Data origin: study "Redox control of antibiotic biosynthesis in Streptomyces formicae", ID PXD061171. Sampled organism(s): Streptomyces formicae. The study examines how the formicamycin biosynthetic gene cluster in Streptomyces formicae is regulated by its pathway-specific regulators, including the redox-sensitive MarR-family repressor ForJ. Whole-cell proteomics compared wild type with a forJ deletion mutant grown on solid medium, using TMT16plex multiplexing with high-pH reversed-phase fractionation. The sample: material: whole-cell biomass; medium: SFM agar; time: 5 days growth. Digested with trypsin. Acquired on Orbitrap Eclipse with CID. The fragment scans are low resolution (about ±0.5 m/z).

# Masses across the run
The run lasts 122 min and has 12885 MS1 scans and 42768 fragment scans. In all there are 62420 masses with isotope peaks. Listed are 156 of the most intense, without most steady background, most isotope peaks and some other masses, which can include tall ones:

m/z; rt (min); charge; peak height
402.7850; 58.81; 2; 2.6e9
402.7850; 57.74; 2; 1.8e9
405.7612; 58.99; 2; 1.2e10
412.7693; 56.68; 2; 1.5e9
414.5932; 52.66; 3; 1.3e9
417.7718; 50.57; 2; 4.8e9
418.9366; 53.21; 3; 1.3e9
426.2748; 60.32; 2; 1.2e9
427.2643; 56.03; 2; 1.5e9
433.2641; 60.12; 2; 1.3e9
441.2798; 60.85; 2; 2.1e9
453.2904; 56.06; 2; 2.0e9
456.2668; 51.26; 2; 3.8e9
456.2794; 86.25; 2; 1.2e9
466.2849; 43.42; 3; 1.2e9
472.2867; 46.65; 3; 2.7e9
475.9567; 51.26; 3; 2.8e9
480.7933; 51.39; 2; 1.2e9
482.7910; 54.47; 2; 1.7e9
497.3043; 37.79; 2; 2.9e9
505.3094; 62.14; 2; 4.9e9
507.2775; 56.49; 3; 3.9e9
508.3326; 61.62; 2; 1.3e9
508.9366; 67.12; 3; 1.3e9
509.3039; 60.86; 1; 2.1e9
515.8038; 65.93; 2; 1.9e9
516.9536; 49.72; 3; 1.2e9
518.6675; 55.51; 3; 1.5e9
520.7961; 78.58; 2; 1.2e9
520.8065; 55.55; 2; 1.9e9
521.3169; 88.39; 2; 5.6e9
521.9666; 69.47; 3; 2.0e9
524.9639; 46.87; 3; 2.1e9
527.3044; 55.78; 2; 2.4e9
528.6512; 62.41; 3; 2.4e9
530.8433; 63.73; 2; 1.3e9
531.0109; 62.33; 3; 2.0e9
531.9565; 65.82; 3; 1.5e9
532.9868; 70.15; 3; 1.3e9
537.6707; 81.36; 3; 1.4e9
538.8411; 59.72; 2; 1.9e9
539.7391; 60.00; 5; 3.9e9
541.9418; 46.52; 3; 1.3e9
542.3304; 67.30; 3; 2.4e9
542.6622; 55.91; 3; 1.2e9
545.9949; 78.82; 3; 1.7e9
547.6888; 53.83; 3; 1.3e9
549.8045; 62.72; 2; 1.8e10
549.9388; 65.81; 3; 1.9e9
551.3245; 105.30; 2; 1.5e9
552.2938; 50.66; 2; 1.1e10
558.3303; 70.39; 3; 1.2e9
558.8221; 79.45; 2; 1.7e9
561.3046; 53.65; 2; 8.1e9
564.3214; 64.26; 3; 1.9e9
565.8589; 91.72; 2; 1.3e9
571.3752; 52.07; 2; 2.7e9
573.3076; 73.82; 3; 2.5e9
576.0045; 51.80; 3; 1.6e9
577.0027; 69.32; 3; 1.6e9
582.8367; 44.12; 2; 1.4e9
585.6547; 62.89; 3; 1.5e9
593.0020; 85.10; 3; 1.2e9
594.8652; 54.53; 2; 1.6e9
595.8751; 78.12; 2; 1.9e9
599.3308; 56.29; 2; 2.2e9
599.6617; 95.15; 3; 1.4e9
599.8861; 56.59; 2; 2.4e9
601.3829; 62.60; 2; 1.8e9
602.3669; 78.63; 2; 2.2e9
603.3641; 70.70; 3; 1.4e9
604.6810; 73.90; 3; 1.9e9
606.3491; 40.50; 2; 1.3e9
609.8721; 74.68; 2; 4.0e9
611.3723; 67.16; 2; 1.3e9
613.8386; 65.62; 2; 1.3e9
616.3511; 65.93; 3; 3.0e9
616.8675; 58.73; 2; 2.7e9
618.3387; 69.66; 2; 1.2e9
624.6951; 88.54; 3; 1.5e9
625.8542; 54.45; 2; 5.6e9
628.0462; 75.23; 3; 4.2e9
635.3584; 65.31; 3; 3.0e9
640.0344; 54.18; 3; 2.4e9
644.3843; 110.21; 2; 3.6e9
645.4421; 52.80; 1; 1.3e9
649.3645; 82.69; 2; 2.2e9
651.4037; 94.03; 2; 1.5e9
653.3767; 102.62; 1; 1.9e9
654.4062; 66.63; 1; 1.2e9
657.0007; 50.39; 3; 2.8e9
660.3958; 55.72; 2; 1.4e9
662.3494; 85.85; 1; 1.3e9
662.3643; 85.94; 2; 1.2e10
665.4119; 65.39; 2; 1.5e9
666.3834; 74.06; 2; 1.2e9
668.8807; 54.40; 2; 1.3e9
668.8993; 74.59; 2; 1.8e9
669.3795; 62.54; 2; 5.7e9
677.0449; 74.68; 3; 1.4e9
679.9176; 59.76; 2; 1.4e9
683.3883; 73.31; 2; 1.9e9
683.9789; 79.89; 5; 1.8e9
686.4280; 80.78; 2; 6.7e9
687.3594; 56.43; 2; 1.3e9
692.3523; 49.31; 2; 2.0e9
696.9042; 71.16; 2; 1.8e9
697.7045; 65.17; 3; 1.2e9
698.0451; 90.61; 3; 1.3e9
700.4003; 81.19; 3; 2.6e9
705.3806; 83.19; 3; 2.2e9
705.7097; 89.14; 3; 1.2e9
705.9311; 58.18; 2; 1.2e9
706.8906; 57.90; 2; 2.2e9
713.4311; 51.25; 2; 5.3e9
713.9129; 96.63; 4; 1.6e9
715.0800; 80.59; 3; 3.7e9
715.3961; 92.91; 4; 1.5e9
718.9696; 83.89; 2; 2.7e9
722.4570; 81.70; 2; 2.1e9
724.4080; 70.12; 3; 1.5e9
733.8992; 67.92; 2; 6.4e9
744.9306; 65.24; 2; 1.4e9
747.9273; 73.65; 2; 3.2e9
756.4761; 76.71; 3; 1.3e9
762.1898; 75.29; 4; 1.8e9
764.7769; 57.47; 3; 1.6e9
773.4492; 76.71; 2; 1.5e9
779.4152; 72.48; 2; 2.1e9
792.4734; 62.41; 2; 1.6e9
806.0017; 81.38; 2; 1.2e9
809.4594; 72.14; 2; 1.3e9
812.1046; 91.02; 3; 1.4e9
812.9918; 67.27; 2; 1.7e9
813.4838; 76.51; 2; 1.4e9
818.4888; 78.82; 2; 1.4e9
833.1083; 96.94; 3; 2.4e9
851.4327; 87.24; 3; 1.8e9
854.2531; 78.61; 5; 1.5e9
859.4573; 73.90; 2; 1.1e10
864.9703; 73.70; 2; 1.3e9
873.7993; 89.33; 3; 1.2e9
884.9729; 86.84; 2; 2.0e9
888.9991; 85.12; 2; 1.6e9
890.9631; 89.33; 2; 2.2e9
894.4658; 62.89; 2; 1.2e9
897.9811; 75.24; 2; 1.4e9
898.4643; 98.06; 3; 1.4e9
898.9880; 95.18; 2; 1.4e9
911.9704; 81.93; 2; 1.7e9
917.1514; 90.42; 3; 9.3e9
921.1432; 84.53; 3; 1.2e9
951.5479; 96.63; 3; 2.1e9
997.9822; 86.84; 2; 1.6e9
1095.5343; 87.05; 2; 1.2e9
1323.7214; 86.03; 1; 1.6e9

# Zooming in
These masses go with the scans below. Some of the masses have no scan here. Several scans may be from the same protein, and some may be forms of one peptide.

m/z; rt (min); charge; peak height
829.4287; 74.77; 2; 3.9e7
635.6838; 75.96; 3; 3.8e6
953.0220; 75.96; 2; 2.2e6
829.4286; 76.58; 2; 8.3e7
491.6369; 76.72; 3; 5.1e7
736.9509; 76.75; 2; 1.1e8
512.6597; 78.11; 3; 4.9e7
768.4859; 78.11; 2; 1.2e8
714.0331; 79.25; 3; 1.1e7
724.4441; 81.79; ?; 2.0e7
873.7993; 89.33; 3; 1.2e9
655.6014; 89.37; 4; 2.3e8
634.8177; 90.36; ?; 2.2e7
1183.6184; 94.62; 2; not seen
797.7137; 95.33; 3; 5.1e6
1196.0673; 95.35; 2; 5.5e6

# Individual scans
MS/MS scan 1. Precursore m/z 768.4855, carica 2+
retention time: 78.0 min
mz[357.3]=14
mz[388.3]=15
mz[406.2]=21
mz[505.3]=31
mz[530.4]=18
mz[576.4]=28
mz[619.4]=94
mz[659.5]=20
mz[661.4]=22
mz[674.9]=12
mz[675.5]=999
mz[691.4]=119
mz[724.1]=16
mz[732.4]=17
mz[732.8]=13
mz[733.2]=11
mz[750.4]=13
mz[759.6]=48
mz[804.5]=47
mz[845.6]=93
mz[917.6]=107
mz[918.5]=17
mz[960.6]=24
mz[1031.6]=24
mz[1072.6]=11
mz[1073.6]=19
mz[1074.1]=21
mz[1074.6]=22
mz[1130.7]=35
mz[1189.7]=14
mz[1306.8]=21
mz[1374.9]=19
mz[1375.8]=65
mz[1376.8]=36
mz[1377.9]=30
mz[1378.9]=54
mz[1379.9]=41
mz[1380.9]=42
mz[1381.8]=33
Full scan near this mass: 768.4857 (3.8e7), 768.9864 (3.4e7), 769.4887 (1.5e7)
Fragment ions: 675.5 [b(7)²⁺]; 691.4 [b(4)]; 917.6 [b(6)]; 619.4 [y(3)]; 845.6 [y(5)]; 759.6 [prec-H2O²⁺]; 804.5 [b(5)]; 1130.7 [y(8)]; 505.3 [b(2)]; 576.4 [b(3)]; 1031.6 [y(7)]; 960.6 [y(6)]; 406.2 [b(1)]; 918.5 [b(6) isotope]
Suggested sequence: [TMTpro]-TVADLIK[TMTpro]PA
Confidence: high
From: glycerophosphodiester phosphodiesterase (KY5_1352c, A0A291Q3N0)

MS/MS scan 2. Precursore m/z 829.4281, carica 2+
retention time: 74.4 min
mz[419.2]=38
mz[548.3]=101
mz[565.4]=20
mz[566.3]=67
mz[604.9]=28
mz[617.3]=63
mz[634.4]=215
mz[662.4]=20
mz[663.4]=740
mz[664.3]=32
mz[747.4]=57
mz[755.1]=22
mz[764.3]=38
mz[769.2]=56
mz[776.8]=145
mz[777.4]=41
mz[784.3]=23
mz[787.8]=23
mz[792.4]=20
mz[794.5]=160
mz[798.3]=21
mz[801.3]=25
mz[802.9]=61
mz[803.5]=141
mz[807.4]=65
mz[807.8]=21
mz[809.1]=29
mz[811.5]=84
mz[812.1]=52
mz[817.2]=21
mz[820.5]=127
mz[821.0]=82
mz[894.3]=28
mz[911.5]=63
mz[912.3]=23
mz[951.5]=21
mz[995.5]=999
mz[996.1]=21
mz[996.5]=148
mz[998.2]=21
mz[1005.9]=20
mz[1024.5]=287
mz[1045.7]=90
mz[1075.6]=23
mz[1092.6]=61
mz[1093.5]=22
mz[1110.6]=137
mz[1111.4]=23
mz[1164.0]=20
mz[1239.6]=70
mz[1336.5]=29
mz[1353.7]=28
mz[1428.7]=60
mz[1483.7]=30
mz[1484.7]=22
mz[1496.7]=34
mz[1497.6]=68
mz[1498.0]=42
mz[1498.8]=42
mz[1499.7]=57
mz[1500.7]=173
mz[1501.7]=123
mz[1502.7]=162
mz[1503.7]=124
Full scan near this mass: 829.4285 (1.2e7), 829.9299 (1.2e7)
Fragment ions: 995.5 [y(8)]; 663.4 [b(3)]; 1024.5 [b(6)]; 634.4 [y(5)]; 1110.6 [y(9)]; 820.5 [prec-H2O²⁺]; 548.3 [b(2)]; 1239.6 [y(10)]; 911.5 [b(5)]; 617.3 [y(5)-NH3]; 1092.6 [y(9)-H2O]; 764.3 [b(4)]; 664.3 [b(3) isotope]; 1483.7 [b(10)]; 1336.5 [b(9)]; 894.3 [b(5)-NH3]; 1111.4 [y(9) isotope]; 912.3 [b(5) isotope]; 1484.7 [b(10) isotope]
Suggested sequence: [TMTpro]-NEN[Deamidated]TFLPTNFR
Confidence: high
From: glycerophosphodiester phosphodiesterase (KY5_1352c, A0A291Q3N0)

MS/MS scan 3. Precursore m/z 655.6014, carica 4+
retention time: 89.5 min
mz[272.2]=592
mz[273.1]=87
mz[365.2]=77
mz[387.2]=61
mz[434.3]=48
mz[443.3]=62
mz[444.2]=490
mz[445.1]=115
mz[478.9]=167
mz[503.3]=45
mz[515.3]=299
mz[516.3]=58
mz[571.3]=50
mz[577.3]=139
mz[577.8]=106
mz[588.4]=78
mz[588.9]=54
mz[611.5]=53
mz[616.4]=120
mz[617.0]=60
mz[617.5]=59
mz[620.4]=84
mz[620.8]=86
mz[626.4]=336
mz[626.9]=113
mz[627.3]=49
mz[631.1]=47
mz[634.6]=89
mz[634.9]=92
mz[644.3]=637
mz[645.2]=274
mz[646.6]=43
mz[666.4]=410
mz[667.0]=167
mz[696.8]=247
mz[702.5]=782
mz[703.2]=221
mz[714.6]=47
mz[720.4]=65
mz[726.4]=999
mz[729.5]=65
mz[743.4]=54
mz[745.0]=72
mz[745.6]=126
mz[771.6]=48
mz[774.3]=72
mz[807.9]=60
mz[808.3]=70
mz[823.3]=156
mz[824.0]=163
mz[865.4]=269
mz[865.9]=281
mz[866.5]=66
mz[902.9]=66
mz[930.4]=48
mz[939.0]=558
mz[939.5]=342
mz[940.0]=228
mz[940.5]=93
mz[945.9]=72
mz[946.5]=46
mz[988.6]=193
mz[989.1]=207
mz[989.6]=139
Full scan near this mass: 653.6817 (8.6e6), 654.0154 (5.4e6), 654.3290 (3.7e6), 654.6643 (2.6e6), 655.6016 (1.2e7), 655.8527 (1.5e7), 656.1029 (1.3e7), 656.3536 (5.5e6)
Fragment ions: 644.3 [y(6)]; 272.2 [y(2)]; 939.0 [b(14)²⁺]; 444.2 [y(4)]; 666.4 [b(10)²⁺]; 515.3 [y(5)]; 865.9 [b(13)²⁺]; 645.2 [y(6) isotope]; 988.6 [b(15)²⁺]; 823.3 [y(14)²⁺]; 616.4 [b(3)]; 445.1 [y(4) isotope]; 945.9 [y(17)²⁺]; 729.5 [b(4)]; 387.2 [y(3)]; 807.9 [b(12)²⁺]; 516.3 [y(5) isotope]; 743.4 [y(7)]
Suggested sequence: [TMTpro]-VVLLSSANSRPWDFVEAGDPR
Confidence: high
From: glycerophosphodiester phosphodiesterase (KY5_1352c, A0A291Q3N0)

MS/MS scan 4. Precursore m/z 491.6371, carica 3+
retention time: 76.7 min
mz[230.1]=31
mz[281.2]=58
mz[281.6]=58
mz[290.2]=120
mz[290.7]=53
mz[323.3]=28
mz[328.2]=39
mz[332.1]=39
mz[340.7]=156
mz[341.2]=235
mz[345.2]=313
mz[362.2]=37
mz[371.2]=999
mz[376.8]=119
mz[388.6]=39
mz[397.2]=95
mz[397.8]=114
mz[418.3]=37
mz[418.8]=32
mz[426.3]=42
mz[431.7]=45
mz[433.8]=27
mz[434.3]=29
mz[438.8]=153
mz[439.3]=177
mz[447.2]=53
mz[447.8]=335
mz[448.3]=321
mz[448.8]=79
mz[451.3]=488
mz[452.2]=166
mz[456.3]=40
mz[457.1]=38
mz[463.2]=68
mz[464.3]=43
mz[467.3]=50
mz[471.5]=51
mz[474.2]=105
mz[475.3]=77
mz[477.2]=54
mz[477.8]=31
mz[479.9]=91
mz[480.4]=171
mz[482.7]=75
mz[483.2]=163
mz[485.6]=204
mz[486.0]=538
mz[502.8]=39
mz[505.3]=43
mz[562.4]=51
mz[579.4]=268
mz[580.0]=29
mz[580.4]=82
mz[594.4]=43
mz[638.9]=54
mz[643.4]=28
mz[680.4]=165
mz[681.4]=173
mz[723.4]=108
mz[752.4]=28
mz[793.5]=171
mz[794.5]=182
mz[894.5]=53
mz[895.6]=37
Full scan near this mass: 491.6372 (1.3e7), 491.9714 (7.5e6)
Fragment ions: 486.0 [prec-H2O³⁺]; 451.3 [y(1)]; 447.8 [b(5)²⁺]; 579.4 [y(2)]; 793.5 [y(4) or b(4)]; 452.2 [y(1) isotope]; 680.4 [y(3) or b(3)]; 340.7 [y(3)²⁺ or b(3)²⁺]; 438.8 [b(5)-H2O²⁺]; 290.2 [y(2)²⁺]; 397.2 [y(4)²⁺ or b(4)²⁺]; 894.5 [b(5)]; 562.4 [y(2)-NH3]; 895.6 [b(5) isotope]; 434.3 [y(1)-NH3]
Suggested sequence: [TMTpro]-VFELTQK[TMTpro]
Confidence: fairly high
From: Fumarate hydratase class I (KY5_5170c, A0A291QF56)

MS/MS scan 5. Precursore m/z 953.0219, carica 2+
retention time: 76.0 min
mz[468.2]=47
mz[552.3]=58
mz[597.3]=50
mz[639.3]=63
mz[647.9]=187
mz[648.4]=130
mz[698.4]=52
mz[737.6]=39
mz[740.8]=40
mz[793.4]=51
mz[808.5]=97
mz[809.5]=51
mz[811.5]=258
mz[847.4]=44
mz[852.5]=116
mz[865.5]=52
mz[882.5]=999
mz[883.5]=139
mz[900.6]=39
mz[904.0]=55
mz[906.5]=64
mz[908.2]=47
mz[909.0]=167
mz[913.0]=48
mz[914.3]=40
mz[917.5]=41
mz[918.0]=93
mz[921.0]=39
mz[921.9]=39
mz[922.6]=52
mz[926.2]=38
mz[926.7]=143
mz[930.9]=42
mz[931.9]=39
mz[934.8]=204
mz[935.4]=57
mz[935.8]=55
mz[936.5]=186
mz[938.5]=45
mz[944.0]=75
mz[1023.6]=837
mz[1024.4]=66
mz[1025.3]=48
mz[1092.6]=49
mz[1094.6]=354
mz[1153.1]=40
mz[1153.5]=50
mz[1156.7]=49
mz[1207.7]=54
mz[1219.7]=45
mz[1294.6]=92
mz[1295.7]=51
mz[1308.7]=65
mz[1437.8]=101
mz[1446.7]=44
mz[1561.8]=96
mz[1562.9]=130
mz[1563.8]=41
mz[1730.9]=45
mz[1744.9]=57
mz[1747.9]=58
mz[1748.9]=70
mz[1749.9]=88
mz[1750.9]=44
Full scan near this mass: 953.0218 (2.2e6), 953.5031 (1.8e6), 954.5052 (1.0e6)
Fragment ions: 882.5 [y(9)]; 1023.6 [b(6)]; 1094.6 [y(11)]; 811.5 [b(4)]; 883.5 [y(9) isotope]; 1437.8 [y(14)]; 944.0 [prec-H2O²⁺]; 1024.4 [b(6) isotope]; 1308.7 [y(13)]; 1207.7 [y(12)]; 865.5 [y(9)-NH3]; 698.4 [b(3)]; 793.4 [b(4)-H2O]; 1092.6 [a(7)]; 468.2 [b(1)]; 1730.9 [b(14)]; 1219.7 [b(8)]; 1446.7 [b(11)]
Suggested sequence: [TMTpro]-YETLPDPVAGVGQVR
Confidence: high
From: Putative oxidoreductase (KY5_4544, A0A291QD64)

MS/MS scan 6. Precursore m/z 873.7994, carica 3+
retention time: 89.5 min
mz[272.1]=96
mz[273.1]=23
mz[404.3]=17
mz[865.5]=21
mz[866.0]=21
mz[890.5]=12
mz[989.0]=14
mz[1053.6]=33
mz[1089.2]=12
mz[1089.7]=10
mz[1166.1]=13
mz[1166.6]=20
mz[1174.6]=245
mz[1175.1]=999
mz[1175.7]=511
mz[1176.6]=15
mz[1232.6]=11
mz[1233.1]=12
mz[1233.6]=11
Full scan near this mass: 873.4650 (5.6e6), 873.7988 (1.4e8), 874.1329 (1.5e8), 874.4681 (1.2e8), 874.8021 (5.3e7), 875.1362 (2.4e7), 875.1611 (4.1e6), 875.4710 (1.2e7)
Fragment ions: 1175.7 [b(9)]; 1174.6 [b(19)²⁺]; 272.1 [y(2)]; 1053.6 [b(16)²⁺]; 865.5 [b(13)²⁺]; 404.3 [b(1)]; 1176.6 [b(9) isotope]; 890.5 [y(8)]
Suggested sequence: [TMTpro]-VVLLSSANSRPWDFVEAGDPR
Confidence: fairly high
From: glycerophosphodiester phosphodiesterase (KY5_1352c, A0A291Q3N0)

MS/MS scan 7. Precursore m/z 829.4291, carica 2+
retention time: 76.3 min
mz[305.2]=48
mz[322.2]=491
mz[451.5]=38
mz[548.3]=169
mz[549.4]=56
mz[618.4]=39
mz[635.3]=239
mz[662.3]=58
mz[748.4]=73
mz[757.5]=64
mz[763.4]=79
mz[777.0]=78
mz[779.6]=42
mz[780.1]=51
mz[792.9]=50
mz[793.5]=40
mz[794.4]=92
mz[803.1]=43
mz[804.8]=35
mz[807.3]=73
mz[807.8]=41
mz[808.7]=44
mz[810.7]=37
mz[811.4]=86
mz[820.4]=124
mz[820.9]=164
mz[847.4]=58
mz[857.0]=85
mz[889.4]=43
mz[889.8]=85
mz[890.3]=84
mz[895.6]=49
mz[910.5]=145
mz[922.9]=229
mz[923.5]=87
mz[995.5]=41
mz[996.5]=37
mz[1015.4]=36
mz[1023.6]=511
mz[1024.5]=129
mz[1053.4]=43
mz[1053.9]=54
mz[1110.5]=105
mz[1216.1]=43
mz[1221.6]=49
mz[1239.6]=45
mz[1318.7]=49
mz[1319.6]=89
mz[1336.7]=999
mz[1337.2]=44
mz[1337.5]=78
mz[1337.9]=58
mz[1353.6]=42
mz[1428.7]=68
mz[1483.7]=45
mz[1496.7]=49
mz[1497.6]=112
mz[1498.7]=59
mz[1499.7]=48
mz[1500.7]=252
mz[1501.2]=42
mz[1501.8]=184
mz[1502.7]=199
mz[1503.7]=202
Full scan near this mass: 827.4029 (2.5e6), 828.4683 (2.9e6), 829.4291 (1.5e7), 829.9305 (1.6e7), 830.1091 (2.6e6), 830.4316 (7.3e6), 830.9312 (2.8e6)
The same precursor as scan 2, but 2 min later. A modification may sit on another residue here, which would move the fragments between the two sites. The peaks in common include scan 2's b(2), b(9), b(10), y(9) and y(10).
Fragment ions: 1336.7 [b(9)]; 1023.6 [b(6)]; 322.2 [y(2)]; 635.3 [y(5)]; 548.3 [b(2)]; 910.5 [b(5)]; 1024.5 [b(6) isotope]; 820.4 [prec-H2O²⁺]; 1110.5 [y(9)]; 1319.6 [b(9)-NH3]; 763.4 [b(4)]; 748.4 [y(6)]; 662.3 [b(3)]; 549.4 [b(2) isotope]; 1318.7 [b(9)-H2O]; 895.6 [y(7)]; 305.2 [y(2)-NH3]; 1239.6 [y(10)]; 1483.7 [b(10)]; 618.4 [y(5)-NH3]
Suggested sequence: [TMTpro]-NENTFLPTN[Deamidated]FR
Confidence: high
From: glycerophosphodiester phosphodiesterase (KY5_1352c, A0A291Q3N0)

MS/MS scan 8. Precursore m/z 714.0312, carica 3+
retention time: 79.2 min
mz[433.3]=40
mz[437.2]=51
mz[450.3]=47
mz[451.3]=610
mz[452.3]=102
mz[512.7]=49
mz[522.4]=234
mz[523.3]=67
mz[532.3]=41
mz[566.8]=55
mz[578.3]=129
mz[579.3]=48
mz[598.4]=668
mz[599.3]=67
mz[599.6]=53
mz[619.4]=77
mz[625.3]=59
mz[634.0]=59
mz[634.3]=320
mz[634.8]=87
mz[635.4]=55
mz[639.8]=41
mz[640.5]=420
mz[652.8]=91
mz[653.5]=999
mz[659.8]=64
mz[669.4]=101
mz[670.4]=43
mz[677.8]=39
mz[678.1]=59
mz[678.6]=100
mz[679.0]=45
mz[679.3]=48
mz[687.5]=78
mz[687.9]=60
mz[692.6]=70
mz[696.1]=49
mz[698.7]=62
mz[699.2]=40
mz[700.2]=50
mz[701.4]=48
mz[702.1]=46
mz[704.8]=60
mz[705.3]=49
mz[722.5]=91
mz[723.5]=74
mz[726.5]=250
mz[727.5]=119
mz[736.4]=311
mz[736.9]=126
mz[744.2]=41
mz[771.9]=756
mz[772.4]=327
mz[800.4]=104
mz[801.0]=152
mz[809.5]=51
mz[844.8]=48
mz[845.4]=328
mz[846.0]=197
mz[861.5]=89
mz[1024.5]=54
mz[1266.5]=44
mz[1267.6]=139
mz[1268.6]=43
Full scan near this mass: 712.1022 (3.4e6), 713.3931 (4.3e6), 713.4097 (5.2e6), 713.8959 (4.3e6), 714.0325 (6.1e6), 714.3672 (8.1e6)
Fragment ions: 771.9 [b(13)²⁺]; 598.4 [y(2)]; 451.3 [y(1)]; 640.5 [y(9)²⁺]; 845.4 [b(14)²⁺]; 634.3 [b(10)²⁺]; 736.4 [b(12)²⁺]; 726.5 [y(4)]; 1267.6 [b(10)]; 578.3 [b(3)]; 727.5 [y(4) isotope]; 452.3 [y(1) isotope]; 669.4 [y(3)]; 861.5 [b(6)]; 599.3 [y(2) isotope]; 625.3 [b(10)-H2O²⁺]; 1024.5 [b(7)]; 579.3 [b(3) isotope]; 670.4 [y(3) isotope]; 1268.6 [b(10) isotope]; 532.3 [b(8)-H2O²⁺]; 433.3 [y(1)-H2O]
Suggested sequence: [TMTpro]-GTDPN[Deamidated]AYGDAFGAFK[TMTpro]
Confidence: fairly high
From: glycerophosphodiester phosphodiesterase (KY5_1352c, A0A291Q3N0)

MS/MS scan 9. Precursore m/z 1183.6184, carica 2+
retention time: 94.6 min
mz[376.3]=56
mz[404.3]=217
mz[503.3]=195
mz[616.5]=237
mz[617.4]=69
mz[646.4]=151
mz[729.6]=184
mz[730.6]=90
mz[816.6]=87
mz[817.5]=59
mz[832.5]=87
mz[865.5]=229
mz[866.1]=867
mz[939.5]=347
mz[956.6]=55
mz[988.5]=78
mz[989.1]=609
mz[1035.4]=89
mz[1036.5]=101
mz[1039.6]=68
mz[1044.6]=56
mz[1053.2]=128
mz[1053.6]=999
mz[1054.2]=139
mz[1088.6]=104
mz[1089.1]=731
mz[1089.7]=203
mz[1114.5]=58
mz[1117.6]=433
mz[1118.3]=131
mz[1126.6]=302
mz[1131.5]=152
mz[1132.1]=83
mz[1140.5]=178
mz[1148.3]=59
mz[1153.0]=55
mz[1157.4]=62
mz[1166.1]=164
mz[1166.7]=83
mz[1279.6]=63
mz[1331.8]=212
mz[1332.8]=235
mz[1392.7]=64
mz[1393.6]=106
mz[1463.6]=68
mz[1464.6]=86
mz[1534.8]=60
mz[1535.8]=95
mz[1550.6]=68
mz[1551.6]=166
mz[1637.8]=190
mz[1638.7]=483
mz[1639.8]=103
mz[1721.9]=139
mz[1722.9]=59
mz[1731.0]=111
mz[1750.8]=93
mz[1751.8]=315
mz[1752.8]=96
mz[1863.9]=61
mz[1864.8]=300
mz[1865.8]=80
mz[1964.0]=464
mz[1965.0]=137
Relative to scan 6, this peptide measures about 253.15 Da lighter. The peaks in common include scan 6's b(1), b(13)²⁺ and b(16)²⁺.
Fragment ions: 1089.1 [b(17)²⁺]; 1117.6 [b(18)²⁺]; 939.5 [b(14)²⁺]; 616.5 [b(3)]; 865.5 [b(13)²⁺]; 404.3 [b(1)]; 1331.8 [b(10)]; 503.3 [b(2)]; 1637.8 [y(15)]; 729.6 [b(4)]; 1053.2 [b(16)²⁺]; 1750.8 [y(16)]; 730.6 [b(4) isotope]; 1035.4 [y(9)]; 816.6 [b(5)]; 988.5 [b(15)²⁺]; 617.4 [b(3) isotope]; 1463.6 [y(13)]; 1550.6 [y(14)]; 1392.7 [y(12)]; 1863.9 [y(17)]; 817.5 [b(5) isotope]; 376.3 [a(1)]; 956.6 [b(7)-H2O]
Suggested sequence: [TMTpro]-VVLLSSANSRPWDFVEAGD
Confidence: high
From: glycerophosphodiester phosphodiesterase (KY5_1352c, A0A291Q3N0)

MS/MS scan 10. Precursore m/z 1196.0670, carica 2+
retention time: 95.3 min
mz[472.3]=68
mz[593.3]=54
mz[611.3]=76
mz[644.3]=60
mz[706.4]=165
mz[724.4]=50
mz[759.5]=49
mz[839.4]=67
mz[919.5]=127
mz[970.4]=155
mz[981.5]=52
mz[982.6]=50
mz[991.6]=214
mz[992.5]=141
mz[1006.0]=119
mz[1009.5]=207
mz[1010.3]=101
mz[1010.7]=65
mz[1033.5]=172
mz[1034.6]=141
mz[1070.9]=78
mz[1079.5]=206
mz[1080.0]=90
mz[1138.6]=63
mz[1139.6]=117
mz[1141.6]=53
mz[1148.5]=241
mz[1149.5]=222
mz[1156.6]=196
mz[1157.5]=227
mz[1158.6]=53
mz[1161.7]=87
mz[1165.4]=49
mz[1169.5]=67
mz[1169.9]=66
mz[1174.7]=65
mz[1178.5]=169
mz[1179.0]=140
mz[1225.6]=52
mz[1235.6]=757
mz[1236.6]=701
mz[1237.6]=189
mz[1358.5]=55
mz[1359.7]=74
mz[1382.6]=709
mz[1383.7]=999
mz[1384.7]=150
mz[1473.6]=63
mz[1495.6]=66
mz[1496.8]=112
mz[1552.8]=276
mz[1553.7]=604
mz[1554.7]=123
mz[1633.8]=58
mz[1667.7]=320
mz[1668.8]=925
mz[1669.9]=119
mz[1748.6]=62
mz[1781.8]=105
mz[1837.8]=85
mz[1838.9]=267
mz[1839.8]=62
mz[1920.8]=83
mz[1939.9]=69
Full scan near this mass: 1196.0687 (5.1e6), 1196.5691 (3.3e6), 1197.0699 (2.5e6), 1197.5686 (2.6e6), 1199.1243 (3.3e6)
Fragment ions: 1235.6 [y(11)]; 1382.6 [y(12)]; 1236.6 [y(11) isotope]; 1667.7 [y(15)]; 1552.8 [y(14)]; 1148.5 [y(10)]; 991.6 [b(10)-H2O]; 1009.5 [b(10)]; 1079.5 [y(20)²⁺]; 1156.6 [b(11)]; 1033.5 [y(9)]; 706.4 [b(7)-H2O]; 970.4 [y(18)²⁺]; 1034.6 [y(9) isotope]; 992.5 [b(10)-H2O isotope]; 919.5 [y(8)]; 1139.6 [b(11)-NH3]; 1837.8 [y(17)]; 611.3 [b(6)]; 472.3 [y(4)]; 839.4 [b(8)]; 1495.6 [y(13)]; 1138.6 [b(11)-H2O]; 644.3 [y(6)]; 1358.5 [b(13)]; 593.3 [b(6)-H2O]; 981.5 [a(10)]; 1225.6 [b(12)-H2O]; 724.4 [b(7)]; 759.5 [y(7)]
Suggested sequence: AYFATGIDGLFSDNC[Carbamidomethyl]DTALLAR
Confidence: high
From: glycerophosphodiester phosphodiesterase (KY5_1352c, A0A291Q3N0)

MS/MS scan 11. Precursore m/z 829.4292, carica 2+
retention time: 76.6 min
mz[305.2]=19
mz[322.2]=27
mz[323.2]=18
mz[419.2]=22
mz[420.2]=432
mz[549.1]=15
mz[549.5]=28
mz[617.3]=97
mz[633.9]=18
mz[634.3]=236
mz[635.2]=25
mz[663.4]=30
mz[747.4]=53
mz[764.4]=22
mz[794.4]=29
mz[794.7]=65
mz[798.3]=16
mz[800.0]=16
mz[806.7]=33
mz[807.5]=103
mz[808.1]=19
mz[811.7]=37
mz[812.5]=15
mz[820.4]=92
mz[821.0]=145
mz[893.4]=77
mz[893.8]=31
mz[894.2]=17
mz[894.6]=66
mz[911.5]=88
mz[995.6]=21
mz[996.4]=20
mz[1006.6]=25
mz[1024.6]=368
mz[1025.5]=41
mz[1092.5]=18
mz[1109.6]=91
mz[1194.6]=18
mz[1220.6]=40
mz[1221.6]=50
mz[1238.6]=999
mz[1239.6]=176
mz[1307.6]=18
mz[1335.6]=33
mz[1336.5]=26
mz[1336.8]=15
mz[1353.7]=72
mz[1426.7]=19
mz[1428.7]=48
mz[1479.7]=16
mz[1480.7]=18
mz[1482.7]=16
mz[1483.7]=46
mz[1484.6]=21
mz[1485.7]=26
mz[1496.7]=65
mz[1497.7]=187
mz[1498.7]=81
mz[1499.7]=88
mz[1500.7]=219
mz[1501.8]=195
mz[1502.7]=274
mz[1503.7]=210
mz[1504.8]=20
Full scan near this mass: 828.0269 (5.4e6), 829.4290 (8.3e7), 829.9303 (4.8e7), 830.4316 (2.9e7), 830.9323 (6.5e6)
Same precursor as scan 2, but 2 min later. A modification may sit on another residue here, which would move the fragments between the two sites. Shared peaks include scan 2's b(3), b(4), b(5), b(6), b(10), y(5) and y(8).
Fragment ions: 1238.6 [y(10)]; 420.2 [b(1)]; 1024.6 [b(6)]; 634.3 [y(5)]; 1239.6 [y(10) isotope]; 617.3 [y(5)-NH3]; 820.4 [prec-H2O²⁺]; 1109.6 [y(9)]; 911.5 [b(5)]; 893.4 [b(5)-H2O]; 1221.6 [y(10)-NH3]; 1483.7 [b(10)]; 1025.5 [b(6) isotope]; 1220.6 [y(10)-H2O]; 663.4 [b(3)]; 549.5 [b(2)]; 322.2 [y(2)]; 1006.6 [b(6)-H2O]; 635.2 [y(5) isotope]; 764.4 [b(4)]; 419.2 [y(3)-NH3]; 1484.6 [b(10) isotope]; 995.6 [y(8)]
Suggested sequence: [TMTpro]-N[Deamidated]ENTFLPTNFR
Confidence: high
From: glycerophosphodiester phosphodiesterase (KY5_1352c, A0A291Q3N0)

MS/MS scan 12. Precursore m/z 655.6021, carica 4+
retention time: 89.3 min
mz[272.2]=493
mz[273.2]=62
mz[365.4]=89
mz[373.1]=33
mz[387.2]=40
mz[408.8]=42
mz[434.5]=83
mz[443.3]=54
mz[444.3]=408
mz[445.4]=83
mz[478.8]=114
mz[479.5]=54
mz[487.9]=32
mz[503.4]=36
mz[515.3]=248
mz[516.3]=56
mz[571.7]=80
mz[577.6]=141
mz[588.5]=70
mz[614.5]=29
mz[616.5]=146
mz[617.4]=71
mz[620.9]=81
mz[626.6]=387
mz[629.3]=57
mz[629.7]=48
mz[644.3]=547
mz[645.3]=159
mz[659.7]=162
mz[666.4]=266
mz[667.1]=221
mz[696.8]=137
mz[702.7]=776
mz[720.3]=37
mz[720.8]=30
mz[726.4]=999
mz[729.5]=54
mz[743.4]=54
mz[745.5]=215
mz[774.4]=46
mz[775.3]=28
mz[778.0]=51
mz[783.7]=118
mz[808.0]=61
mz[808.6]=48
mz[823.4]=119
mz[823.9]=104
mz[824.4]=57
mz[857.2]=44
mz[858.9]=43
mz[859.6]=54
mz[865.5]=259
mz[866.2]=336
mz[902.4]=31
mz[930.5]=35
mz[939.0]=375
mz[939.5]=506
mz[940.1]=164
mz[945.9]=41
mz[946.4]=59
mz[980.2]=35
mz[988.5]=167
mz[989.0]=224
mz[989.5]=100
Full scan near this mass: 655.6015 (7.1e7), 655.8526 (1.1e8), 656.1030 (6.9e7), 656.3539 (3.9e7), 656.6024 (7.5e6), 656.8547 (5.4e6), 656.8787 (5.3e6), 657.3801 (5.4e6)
Same precursor as scan 3 and at about the same time. Shared peaks include scan 3's y(2), y(3), y(4), y(5), y(6), y(7), y(14)²⁺ and y(17)²⁺.
Fragment ions: 726.4 [y(7)-NH3]; 644.3 [y(6)]; 939.5 [b(14)²⁺]; 272.2 [y(2)]; 444.3 [y(4)]; 666.4 [b(10)²⁺]; 865.5 [b(13)²⁺]; 515.3 [y(5)]; 989.0 [b(15)²⁺]; 645.3 [y(6) isotope]; 616.5 [b(3)]; 823.4 [y(14)²⁺]; 365.4 [b(4)²⁺]; 445.4 [y(4) isotope]; 617.4 [b(3) isotope]; 588.5 [a(3)]; 808.0 [b(12)²⁺]; 516.3 [y(5) isotope]; 729.5 [b(4)]; 743.4 [y(7)]; 858.9 [y(15)²⁺]; 945.9 [y(17)²⁺]; 387.2 [y(3)]; 503.4 [b(2)]
Suggested sequence: [TMTpro]-VVLLSSANSRPWDFVEAGDPR
Confidence: high
From: glycerophosphodiester phosphodiesterase (KY5_1352c, A0A291Q3N0)

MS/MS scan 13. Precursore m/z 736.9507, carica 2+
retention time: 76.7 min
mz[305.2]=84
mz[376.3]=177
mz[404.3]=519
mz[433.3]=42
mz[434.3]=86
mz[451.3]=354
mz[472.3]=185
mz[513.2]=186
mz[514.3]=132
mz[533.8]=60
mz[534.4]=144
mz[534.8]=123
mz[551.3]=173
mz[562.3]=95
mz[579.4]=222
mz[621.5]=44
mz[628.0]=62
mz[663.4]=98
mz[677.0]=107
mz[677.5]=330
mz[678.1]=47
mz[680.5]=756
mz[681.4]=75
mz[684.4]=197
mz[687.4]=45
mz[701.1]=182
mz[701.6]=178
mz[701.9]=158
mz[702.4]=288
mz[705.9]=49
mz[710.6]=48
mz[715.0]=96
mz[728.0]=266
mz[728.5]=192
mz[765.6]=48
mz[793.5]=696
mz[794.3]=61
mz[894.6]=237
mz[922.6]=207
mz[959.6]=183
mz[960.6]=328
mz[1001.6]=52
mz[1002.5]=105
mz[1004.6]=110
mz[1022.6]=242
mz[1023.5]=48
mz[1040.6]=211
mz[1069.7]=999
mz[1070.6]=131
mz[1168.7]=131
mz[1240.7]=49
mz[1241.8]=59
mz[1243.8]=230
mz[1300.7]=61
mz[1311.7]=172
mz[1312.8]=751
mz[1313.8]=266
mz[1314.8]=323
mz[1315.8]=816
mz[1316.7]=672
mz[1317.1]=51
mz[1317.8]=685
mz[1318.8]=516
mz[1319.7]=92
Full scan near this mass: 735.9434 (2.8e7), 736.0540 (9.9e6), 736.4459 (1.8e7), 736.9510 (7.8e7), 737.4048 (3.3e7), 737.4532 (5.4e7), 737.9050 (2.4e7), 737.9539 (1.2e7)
The same neutral mass as scan 4, in a different charge state and at about the same time. Shared peaks include scan 4's b(5), y(1) and y(2).
Fragment ions: 1069.7 [y(6)]; 680.5 [y(3) or b(3)]; 793.5 [y(4)]; 404.3 [b(1)]; 451.3 [y(1)]; 728.0 [prec-H2O²⁺]; 1022.6 [b(6)]; 894.6 [b(5)]; 579.4 [y(2)]; 922.6 [y(5)]; 376.3 [a(1)]; 551.3 [b(2)]; 534.4 [b(2)-NH3]; 1070.6 [y(6) isotope]; 1004.6 [b(6)-H2O]; 663.4 [y(3)-NH3 or b(3)-NH3]; 562.3 [y(2)-NH3]; 434.3 [y(1)-NH3]; 765.6 [a(4)]; 1023.5 [b(6) isotope]; 433.3 [y(1)-H2O]
Suggested sequence: [TMTpro]-VFELTQK[TMTpro]
Confidence: high
From: Fumarate hydratase class I (KY5_5170c, A0A291QF56)

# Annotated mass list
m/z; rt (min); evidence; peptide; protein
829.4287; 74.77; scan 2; [TMTpro]-NEN[Deamidated]TFLPTNFR; glycerophosphodiester phosphodiesterase (A0A291Q3N0)
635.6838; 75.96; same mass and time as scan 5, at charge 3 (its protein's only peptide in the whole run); [TMTpro]-YETLPDPVAGVGQVR; Putative oxidoreductase (A0A291QD64) (rests on one peptide)
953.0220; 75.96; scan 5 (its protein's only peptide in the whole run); [TMTpro]-YETLPDPVAGVGQVR; Putative oxidoreductase (A0A291QD64) (rests on one peptide)
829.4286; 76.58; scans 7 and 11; [TMTpro]-NENTFLPTN[Deamidated]FR; glycerophosphodiester phosphodiesterase (A0A291Q3N0)
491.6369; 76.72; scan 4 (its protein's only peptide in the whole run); [TMTpro]-VFELTQK[TMTpro]; Fumarate hydratase class I (A0A291QF56) (rests on one peptide)
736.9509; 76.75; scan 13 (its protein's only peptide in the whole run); [TMTpro]-VFELTQK[TMTpro]; Fumarate hydratase class I (A0A291QF56) (rests on one peptide)
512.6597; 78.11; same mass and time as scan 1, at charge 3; [TMTpro]-TVADLIK[TMTpro]PA; glycerophosphodiester phosphodiesterase (A0A291Q3N0)
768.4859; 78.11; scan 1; [TMTpro]-TVADLIK[TMTpro]PA; glycerophosphodiester phosphodiesterase (A0A291Q3N0)
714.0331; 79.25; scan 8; [TMTpro]-GTDPN[Deamidated]AYGDAFGAFK[TMTpro]; glycerophosphodiester phosphodiesterase (A0A291Q3N0)
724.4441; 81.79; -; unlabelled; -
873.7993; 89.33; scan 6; [TMTpro]-VVLLSSANSRPWDFVEAGDPR; glycerophosphodiester phosphodiesterase (A0A291Q3N0)
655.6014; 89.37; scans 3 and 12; [TMTpro]-VVLLSSANSRPWDFVEAGDPR; glycerophosphodiester phosphodiesterase (A0A291Q3N0)
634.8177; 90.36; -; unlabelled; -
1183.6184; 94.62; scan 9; [TMTpro]-VVLLSSANSRPWDFVEAGD; glycerophosphodiester phosphodiesterase (A0A291Q3N0)
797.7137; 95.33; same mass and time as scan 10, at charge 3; AYFATGIDGLFSDNC[Carbamidomethyl]DTALLAR; glycerophosphodiester phosphodiesterase (A0A291Q3N0)
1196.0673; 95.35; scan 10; AYFATGIDGLFSDNC[Carbamidomethyl]DTALLAR; glycerophosphodiester phosphodiesterase (A0A291Q3N0)

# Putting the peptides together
- Scans 1, 2, 3, 6, 7, 8, 9, 10, 11 and 12: 6 peptides of glycerophosphodiester phosphodiesterase (KY5_1352c, A0A291Q3N0). These scans cover residues 258-287, 339-349 and 351-387 of its 393 residues.